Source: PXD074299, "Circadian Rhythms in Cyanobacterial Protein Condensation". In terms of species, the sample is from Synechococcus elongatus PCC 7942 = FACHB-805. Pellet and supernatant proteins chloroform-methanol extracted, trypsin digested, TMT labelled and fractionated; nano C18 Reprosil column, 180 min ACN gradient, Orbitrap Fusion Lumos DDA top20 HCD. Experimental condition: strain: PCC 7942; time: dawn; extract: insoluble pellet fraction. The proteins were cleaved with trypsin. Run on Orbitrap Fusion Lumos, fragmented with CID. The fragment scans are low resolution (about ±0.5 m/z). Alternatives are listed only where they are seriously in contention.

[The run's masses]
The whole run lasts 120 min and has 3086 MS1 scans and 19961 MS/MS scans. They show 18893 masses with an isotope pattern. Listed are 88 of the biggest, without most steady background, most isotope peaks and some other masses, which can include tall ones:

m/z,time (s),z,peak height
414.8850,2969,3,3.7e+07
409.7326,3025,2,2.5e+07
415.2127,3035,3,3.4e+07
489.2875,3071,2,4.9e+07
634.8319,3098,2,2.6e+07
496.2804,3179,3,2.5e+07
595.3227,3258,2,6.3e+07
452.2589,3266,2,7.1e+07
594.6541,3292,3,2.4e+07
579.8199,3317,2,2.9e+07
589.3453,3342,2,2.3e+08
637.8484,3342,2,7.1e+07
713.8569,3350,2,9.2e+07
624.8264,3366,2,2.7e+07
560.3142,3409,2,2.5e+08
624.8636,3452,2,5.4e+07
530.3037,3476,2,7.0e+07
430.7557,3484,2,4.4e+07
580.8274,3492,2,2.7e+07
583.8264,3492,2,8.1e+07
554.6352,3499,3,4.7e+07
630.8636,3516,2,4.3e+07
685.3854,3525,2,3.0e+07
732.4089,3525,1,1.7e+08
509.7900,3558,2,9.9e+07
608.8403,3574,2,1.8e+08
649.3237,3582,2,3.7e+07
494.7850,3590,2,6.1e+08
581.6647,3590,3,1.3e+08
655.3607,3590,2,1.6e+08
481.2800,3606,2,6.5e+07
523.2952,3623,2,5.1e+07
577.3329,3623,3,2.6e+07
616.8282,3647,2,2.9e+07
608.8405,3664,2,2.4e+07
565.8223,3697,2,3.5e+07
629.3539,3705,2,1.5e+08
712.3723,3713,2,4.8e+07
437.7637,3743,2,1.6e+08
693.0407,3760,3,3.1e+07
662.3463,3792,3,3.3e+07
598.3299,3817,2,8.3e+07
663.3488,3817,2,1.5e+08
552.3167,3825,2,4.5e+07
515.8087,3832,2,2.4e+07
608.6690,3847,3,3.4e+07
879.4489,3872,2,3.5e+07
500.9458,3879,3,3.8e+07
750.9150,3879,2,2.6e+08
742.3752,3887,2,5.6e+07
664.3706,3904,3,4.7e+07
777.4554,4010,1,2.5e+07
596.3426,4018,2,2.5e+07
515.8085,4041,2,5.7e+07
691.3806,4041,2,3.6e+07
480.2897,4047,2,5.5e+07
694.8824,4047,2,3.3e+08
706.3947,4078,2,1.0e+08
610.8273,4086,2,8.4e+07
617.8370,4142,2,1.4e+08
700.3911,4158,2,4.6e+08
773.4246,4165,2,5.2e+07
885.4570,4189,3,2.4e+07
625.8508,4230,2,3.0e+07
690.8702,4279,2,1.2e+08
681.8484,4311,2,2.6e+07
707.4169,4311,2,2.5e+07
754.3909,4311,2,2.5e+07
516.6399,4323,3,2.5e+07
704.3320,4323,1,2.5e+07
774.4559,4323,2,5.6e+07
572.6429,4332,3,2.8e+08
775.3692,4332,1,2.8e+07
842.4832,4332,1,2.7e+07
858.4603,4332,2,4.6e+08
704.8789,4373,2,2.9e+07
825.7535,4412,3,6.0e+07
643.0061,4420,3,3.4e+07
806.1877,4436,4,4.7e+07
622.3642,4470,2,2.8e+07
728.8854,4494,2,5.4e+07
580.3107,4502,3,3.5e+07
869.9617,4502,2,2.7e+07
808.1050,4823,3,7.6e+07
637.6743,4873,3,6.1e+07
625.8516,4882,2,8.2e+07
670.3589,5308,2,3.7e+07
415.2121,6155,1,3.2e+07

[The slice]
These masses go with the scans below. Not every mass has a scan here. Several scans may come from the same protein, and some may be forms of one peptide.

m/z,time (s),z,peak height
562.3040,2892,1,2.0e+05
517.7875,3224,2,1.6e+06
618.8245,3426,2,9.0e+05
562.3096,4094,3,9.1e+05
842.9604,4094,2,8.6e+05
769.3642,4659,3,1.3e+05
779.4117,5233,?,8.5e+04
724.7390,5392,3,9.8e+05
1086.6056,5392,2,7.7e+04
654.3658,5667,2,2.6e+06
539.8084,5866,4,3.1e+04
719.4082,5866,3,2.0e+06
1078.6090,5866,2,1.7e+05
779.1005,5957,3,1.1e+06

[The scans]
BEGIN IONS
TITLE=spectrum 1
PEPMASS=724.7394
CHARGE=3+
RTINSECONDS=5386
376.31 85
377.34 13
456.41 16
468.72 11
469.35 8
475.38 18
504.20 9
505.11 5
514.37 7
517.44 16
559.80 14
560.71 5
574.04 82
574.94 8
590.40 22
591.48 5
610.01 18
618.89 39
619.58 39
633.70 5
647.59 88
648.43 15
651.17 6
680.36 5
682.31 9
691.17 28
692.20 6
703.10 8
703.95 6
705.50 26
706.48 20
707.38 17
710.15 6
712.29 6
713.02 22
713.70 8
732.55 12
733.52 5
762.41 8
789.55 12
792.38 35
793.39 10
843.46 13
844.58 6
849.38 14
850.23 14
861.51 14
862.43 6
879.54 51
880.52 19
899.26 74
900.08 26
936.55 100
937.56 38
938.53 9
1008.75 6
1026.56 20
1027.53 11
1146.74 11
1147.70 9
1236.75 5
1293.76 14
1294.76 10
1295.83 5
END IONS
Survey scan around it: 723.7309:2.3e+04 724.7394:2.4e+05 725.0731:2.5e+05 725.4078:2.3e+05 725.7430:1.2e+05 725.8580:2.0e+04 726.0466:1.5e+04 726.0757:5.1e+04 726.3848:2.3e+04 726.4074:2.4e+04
Rank 1: [TMT6plex]-IIYLGM[Oxidation]PLFSSDDVK[TMT6plex]
Estimated confidence: confident, 99%
Source protein: Putative ATP-dependent Clp protease proteolytic subunit-like (clpR, Q9L4P4)
Peak labels:
y_1	376.31
y_1 13C	377.34
b_2	456.41
y_2	475.38
b_7++	517.44
b_8++	574.04
y_3	590.40
y_9-H2O++	610.01
y_9++	618.89
b_9++	647.59
b_10++	691.17
y_4	705.50
b_4	732.55
b_4 13C	733.52
b_5	789.55
y_5	792.38
y_5 13C	793.39
b_13++	849.38
y_6-H2O	861.51
y_6	879.54
y_6 13C	880.52
b_14++	899.26
b_6	936.55
b_6 13C	937.56
y_7	1026.56
y_7 13C	1027.53
b_8	1146.74
b_8 13C	1147.70
y_9	1236.75
b_9	1293.76
b_9 13C	1294.76

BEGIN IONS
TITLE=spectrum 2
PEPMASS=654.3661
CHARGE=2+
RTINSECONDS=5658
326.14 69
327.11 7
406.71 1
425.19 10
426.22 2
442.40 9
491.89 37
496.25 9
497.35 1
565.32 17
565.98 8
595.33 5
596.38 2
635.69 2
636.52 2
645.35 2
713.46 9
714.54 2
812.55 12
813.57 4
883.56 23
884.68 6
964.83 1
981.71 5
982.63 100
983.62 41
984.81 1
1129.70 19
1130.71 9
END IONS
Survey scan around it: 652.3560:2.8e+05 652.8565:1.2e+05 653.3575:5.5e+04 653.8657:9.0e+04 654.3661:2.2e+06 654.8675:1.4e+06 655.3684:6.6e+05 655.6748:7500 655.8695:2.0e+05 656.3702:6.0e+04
Rank 1: [TMT6plex]-VLDGVVAVFC[Carbamidomethyl]
Estimated confidence: confident, 99%
Source protein: Elongation factor G (fusA, Q31PV4)
Peak labels:
y_2	326.14
y_3	425.19
y_3 13C	426.22
b_2	442.40
y_4	496.25
y_4 13C	497.35
y_5	595.33
b_5	713.46
b_5 13C	714.54
b_6	812.55
b_6 13C	813.57
b_7	883.56
b_7 13C	884.68
b_8	982.63
b_8 13C	983.62
b_9	1129.70
b_9 13C	1130.71

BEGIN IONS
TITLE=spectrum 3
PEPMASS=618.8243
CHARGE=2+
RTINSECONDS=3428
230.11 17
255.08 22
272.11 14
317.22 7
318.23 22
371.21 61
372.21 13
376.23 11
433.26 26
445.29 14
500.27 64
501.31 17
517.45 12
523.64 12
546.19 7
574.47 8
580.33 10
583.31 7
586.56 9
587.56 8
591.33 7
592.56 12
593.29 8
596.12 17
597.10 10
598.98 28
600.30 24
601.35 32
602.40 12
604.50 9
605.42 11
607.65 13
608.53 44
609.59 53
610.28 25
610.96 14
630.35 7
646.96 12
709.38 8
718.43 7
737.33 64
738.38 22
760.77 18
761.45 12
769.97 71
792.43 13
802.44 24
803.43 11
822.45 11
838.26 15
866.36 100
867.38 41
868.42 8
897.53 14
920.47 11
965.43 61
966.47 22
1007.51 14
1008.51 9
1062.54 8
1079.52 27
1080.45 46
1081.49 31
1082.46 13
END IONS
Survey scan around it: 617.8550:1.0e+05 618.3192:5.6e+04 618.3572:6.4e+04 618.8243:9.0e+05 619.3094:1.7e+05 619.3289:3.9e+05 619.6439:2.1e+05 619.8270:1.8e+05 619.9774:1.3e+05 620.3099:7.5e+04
Rank 1: [TMT6plex]-SQYEEVPR
Estimated confidence: confident, 99%
Source protein: Elongation factor G (fusA, Q31PV4)
Peak labels:
y_2-NH3	255.08
y_2	272.11
b_1	317.22
y_3	371.21
y_3 13C	372.21
b_2	445.29
y_4	500.27
y_4 13C	501.31
a_3	580.33
b_3-NH3	591.33
precursor-H2O++	609.59
a_4	709.38
b_4	737.33
b_4 13C	738.38
y_6	792.43
b_5	866.36
b_5 13C	867.38
y_7	920.47
b_6	965.43
b_6 13C	966.47
b_7	1062.54

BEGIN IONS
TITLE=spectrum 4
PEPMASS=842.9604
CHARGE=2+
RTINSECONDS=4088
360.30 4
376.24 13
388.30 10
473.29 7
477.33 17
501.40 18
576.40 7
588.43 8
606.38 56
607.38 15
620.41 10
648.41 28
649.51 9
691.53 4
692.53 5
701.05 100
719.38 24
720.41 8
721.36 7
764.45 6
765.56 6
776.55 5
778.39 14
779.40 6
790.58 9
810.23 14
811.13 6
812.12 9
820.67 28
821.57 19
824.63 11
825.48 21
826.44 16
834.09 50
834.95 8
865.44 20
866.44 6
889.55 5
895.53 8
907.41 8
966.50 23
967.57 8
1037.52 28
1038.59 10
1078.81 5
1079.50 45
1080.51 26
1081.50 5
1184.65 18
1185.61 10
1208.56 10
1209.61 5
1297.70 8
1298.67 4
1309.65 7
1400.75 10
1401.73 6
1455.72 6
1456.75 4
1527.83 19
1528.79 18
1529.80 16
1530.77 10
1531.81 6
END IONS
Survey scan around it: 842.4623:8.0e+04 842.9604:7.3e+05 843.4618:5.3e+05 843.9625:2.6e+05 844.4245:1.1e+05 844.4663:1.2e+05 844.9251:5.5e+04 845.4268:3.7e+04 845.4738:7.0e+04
Rank 1: [TMT6plex]-GTLFATSGDETK[TMT6plex]
Estimated confidence: confident, 99%
Source protein: Beta sliding clamp (dnaN, P52023)
Peak labels:
a_2	360.30
y_1	376.24
b_2	388.30
a_3	473.29
y_2	477.33
b_3	501.40
y_3-H2O	588.43
y_3	606.38
y_3 13C	607.38
a_4	620.41
b_4	648.41
a_5	691.53
b_5	719.38
b_5 13C	720.41
y_4	721.36
y_5	778.39
y_5 13C	779.40
precursor-H2O++	834.09
y_6	865.44
y_6 13C	866.44
b_7-H2O	889.55
b_7	907.41
y_7	966.50
y_7 13C	967.57
y_8	1037.52
y_8 13C	1038.59
b_9	1079.50
b_9 13C	1080.51
y_9	1184.65
y_9 13C	1185.61
b_10	1208.56
b_10 13C	1209.61
y_10	1297.70
y_10 13C	1298.67
b_11	1309.65

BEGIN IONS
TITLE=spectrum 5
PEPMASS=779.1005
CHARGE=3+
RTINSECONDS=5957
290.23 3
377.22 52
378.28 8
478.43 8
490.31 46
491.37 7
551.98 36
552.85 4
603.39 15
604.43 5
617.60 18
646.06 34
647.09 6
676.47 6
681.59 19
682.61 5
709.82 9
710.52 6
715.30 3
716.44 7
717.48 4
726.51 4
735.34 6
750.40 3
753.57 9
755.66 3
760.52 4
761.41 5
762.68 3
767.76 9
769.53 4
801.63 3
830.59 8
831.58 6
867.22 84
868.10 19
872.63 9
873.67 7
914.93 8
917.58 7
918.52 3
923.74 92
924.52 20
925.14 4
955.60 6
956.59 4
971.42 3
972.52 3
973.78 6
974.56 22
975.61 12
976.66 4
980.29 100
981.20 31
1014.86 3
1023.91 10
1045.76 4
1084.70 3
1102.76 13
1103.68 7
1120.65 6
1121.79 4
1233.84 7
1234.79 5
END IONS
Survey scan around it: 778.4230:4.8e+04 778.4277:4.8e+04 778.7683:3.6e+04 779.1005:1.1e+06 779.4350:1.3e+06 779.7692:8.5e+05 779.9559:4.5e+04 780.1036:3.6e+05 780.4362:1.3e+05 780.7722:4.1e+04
Rank 1: [TMT6plex]-LADFPVTFLGAGSNLLISDR
Estimated confidence: confident, 99%
Source protein: UDP-N-acetylenolpyruvoylglucosamine reductase (murB, P95837)
Peak labels:
y_2	290.23
y_3	377.22
y_3 13C	378.28
y_4	490.31
y_4 13C	491.37
y_11++	551.98
y_5	603.39
y_5 13C	604.43
b_9++	617.60
b_10++	646.06
b_4	676.47
b_11++	681.59
b_12++	709.82
y_6	716.44
y_6 13C	717.48
b_13++	753.57
b_15++	867.22
b_6	872.63
y_8	917.58
y_8 13C	918.52
b_16++	923.74
b_7-H2O	955.60
y_9	974.56
y_9 13C	975.61
b_17++	980.29
b_18++	1023.91
y_11 or b_8-H2O	1102.76
b_8	1120.65
b_8 13C	1121.79
b_9	1233.84
b_9 13C	1234.79

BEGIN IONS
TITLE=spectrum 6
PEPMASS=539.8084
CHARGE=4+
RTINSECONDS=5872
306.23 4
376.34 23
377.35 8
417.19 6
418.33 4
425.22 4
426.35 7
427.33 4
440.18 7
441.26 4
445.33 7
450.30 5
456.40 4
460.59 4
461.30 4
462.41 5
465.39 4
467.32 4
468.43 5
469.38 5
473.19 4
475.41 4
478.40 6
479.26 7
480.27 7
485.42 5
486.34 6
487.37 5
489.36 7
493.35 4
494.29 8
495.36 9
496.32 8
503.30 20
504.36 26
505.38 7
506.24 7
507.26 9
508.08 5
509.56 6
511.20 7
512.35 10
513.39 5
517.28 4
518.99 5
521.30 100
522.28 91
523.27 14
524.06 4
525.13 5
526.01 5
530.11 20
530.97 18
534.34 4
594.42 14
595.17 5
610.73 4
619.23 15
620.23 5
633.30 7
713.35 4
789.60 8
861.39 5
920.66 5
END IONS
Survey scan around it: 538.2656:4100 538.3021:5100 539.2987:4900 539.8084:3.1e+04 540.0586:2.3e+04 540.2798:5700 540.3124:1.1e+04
Compared with scan 1, this peptide measures about 15.99 Da lighter. Recurring here: that scan's b_2, b_5, y_1 and y_2. Moved by the same mass: that scan's b_6 to 920.66.
Rank 1: [TMT6plex]-IIYLGMPLFSSDDVK[TMT6plex]
Estimated confidence: probable, 90%
Source protein: Putative ATP-dependent Clp protease proteolytic subunit-like (clpR, Q9L4P4)
Peak labels:
y_1	376.34
y_1 13C	377.35
b_2	456.40
y_2	475.41
y_9++ or b_3	619.23
b_5	789.60
b_6	920.66

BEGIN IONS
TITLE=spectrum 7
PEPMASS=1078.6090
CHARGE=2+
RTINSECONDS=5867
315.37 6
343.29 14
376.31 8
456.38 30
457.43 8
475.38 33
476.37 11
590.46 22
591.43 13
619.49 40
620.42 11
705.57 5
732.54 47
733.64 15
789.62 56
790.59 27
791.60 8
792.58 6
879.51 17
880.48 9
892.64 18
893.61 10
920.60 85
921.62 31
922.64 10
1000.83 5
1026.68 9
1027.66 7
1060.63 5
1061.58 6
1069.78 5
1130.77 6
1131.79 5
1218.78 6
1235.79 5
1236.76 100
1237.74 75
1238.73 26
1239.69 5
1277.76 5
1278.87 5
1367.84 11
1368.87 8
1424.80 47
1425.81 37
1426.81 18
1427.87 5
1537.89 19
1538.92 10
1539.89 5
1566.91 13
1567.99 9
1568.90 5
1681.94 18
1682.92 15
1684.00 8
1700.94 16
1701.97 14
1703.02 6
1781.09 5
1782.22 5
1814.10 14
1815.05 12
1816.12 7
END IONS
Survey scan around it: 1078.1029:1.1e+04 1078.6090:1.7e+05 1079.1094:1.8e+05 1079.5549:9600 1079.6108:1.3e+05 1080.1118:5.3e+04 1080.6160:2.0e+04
The same neutral mass as scan 6, at another charge and at about the same time. Recurring here: that scan's b_2, b_5, b_6, y_1 and y_2.
Rank 1: [TMT6plex]-IIYLGMPLFSSDDVK[TMT6plex]
Estimated confidence: confident, 99%
Source protein: Putative ATP-dependent Clp protease proteolytic subunit-like (clpR, Q9L4P4)
Peak labels:
a_1	315.37
b_1	343.29
y_1	376.31
b_2	456.38
y_2	475.38
y_2 13C	476.37
y_3	590.46
b_3	619.49
b_3 13C	620.42
y_4	705.57
b_4	732.54
b_4 13C	733.64
b_5	789.62
b_5 13C	790.59
y_6	879.51
y_6 13C	880.48
a_6	892.64
b_6	920.60
b_6 13C	921.62
y_7	1026.68
y_7 13C	1027.66
precursor-H2O++	1069.78
b_8	1130.77
b_8 13C	1131.79
y_9-H2O	1218.78
y_9	1236.76
y_9 13C	1237.74
b_9	1277.76
b_9 13C	1278.87
y_10	1367.84
y_10 13C	1368.87
y_11	1424.80
y_11 13C	1425.81
y_12	1537.89
y_12 13C	1538.92
b_12	1566.91
b_12 13C	1567.99
b_13	1681.94
y_13	1700.94
y_13 13C	1701.97
b_14	1781.09
b_14 13C	1782.22
y_14	1814.10
y_14 13C	1815.05

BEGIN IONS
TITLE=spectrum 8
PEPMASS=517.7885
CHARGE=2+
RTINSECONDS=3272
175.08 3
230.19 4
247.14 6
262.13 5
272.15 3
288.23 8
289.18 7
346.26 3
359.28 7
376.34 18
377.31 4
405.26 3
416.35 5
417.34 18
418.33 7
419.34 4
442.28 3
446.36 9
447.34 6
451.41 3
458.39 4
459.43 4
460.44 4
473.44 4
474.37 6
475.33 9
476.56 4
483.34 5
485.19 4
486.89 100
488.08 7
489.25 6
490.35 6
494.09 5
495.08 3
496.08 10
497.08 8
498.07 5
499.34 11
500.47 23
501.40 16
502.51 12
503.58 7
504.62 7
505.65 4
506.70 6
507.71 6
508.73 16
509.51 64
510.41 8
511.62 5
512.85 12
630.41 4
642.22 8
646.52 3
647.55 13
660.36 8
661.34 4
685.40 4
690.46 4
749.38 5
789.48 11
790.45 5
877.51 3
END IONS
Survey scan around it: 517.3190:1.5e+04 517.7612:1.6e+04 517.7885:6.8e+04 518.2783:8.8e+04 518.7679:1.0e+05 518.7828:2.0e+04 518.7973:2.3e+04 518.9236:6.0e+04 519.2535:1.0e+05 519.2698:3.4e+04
Rank 1: [Acetyl]-M[Oxidation]PTVLFLR
Estimated confidence: possible, 50%
Not ruled out: [TMT6plex]-MISPSNR via the M+1 peak - unlikely, 15%
The evidence is split between these peptides.
Source protein: Uncharacterized protein SEE0017 (SEE0017, Q79PE8), if the peptide is right
Peak labels under the best match:
y_1	175.08
y_2	288.23
y_3-H2O	417.34
precursor-H2O++	508.73
y_5-NH3	630.41
y_5	647.55

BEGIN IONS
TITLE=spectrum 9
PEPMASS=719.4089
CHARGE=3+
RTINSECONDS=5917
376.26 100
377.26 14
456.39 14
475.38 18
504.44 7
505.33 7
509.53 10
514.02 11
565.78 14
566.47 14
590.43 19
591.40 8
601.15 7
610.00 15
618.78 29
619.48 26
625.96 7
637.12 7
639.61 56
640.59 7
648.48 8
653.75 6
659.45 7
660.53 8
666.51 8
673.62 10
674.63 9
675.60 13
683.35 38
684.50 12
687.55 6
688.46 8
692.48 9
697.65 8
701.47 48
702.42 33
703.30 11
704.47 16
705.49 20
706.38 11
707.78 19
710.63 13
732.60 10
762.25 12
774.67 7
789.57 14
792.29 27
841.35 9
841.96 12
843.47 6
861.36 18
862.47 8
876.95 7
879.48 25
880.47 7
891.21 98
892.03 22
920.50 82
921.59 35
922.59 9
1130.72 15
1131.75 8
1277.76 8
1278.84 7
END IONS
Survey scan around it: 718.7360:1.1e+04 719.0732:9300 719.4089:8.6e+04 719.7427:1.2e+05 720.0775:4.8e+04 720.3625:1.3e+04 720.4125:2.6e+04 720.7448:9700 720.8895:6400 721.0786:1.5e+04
Same neutral mass as scan 6, in a different charge state. The peaks in common include that scan's b_2, b_5, b_6, y_1 and y_2.
Rank 1: [TMT6plex]-IIYLGMPLFSSDDVK[TMT6plex]
Estimated confidence: confident, 99%
Source protein: Putative ATP-dependent Clp protease proteolytic subunit-like (clpR, Q9L4P4)
Peak labels:
y_1	376.26
y_1 13C	377.26
b_2	456.39
y_2	475.38
b_7++	509.53
y_7++	514.02
b_8++	565.78
y_3	590.43
y_9-H2O++	610.00
y_9++	618.78
b_3	619.48
b_9++	639.61
b_10++	683.35
y_4-NH3	688.46
y_4	705.49
y_4 13C	706.38
b_4	732.60
b_5	789.57
b_13++	841.35
y_6	879.48
y_6 13C	880.47
b_14++	891.21
b_6	920.50
b_6 13C	921.59
b_8	1130.72
b_8 13C	1131.75
b_9	1277.76
b_9 13C	1278.84

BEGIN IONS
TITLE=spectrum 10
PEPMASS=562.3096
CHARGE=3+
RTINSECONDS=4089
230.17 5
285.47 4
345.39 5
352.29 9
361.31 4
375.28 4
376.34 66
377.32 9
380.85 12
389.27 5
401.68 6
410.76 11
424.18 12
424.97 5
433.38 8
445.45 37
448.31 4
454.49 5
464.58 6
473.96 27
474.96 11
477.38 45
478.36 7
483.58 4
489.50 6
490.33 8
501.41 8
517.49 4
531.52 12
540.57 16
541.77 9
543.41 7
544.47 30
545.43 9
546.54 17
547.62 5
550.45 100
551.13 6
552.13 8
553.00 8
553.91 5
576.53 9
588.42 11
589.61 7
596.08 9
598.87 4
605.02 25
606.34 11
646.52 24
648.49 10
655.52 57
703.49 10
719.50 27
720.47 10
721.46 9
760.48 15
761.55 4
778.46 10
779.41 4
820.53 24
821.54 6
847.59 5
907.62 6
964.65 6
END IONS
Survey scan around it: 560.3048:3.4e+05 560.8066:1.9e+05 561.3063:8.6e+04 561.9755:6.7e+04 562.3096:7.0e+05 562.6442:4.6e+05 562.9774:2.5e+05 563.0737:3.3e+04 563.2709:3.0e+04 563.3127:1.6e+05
Same neutral mass as scan 4, at another charge and at about the same time. Shared peaks include scan 4's b_4, b_5, b_7, y_1, y_2, y_3, y_4 and y_5.
Rank 1: [TMT6plex]-GTLFATSGDETK[TMT6plex]
Estimated confidence: confident, 99%
Source protein: Beta sliding clamp (dnaN, P52023)
Peak labels:
y_4++	361.31
y_1	376.34
y_1 13C	377.32
b_6++	410.76
y_6++	433.38
b_7-H2O++	445.45
b_7++	454.49
b_8-H2O++	473.96
y_2	477.38
y_2 13C	478.36
b_3	501.41
b_9-H2O++	531.52
b_9++	540.57
y_3-H2O	588.42
b_10-H2O++	596.08
b_10++	605.02
y_3	606.34
b_11-H2O++	646.52
b_4	648.49
b_11++	655.52
y_4-H2O	703.49
b_5	719.50
b_5 13C	720.47
y_4	721.46
y_5-H2O	760.48
y_5-H2O 13C	761.55
y_5	778.46
y_5 13C	779.41
b_6	820.53
b_6 13C	821.54
b_7	907.62
b_8	964.65

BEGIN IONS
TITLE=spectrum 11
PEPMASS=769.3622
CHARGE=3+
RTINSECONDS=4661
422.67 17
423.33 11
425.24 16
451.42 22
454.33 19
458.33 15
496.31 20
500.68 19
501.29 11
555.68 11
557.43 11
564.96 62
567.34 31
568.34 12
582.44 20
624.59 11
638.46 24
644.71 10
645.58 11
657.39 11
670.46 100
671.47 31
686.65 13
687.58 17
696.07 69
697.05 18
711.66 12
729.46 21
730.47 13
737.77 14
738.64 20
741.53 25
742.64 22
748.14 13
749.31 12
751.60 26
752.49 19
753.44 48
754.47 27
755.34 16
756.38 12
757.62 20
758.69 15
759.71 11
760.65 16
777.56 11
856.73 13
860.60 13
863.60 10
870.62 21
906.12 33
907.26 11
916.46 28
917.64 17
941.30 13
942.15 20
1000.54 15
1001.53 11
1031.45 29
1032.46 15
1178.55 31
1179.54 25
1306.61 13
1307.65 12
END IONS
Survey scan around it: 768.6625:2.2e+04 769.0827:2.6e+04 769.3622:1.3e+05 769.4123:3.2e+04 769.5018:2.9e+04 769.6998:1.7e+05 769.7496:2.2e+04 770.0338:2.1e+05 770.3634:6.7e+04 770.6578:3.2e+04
Rank 1: [TMT6plex]-SHQFN[Deamidated]GVQFDYWAAYSR
Estimated confidence: probable, 95%
Source protein: Dihydroorotase (Synpcc7942_0486, Q31R01)
Peak labels:
y_3	425.24
b_6++	451.42
b_2	454.33
y_4	496.31
b_8++	564.96
y_5	567.34
y_5 13C	568.34
b_3	582.44
b_9++	638.46
b_10++	696.07
b_4	729.46
b_4 13C	730.47
y_6	753.44
y_6 13C	754.47
b_11++	777.56
b_12++	870.62
b_13++	906.12
y_7	916.46
y_7 13C	917.64
b_7	1000.54
b_7 13C	1001.53
y_8	1031.45
y_8 13C	1032.46
y_9	1178.55
y_9 13C	1179.54
y_10	1306.61
y_10 13C	1307.65

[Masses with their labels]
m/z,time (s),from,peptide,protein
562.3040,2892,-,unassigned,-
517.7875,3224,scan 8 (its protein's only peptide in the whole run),[Acetyl]-M[Oxidation]PTVLFLR (only a guess),"Uncharacterized protein SEE0017 (Q79PE8), if the peptide is right (rests on one peptide)"
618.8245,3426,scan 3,[TMT6plex]-SQYEEVPR,fusA
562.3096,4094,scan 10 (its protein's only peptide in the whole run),[TMT6plex]-GTLFATSGDETK[TMT6plex],dnaN (rests on one peptide)
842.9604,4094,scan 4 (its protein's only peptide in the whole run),[TMT6plex]-GTLFATSGDETK[TMT6plex],dnaN (rests on one peptide)
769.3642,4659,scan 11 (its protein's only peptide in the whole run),[TMT6plex]-SHQFN[Deamidated]GVQFDYWAAYSR,Dihydroorotase (Q31R01) (rests on one peptide)
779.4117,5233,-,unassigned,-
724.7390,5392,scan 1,[TMT6plex]-IIYLGM[Oxidation]PLFSSDDVK[TMT6plex],clpR
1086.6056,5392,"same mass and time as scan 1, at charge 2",[TMT6plex]-IIYLGM[Oxidation]PLFSSDDVK[TMT6plex],clpR
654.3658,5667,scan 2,[TMT6plex]-VLDGVVAVFC[Carbamidomethyl],fusA
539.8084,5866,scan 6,[TMT6plex]-IIYLGMPLFSSDDVK[TMT6plex],clpR
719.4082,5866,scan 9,[TMT6plex]-IIYLGMPLFSSDDVK[TMT6plex],clpR
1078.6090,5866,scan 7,[TMT6plex]-IIYLGMPLFSSDDVK[TMT6plex],clpR
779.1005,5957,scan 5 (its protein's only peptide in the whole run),[TMT6plex]-LADFPVTFLGAGSNLLISDR,murB (rests on one peptide)

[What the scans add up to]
- Scans 2 and 3: 2 peptides of Elongation factor G (fusA, Q31PV4). These scans cover residues 98-107 and 673-680 of its 694 residues.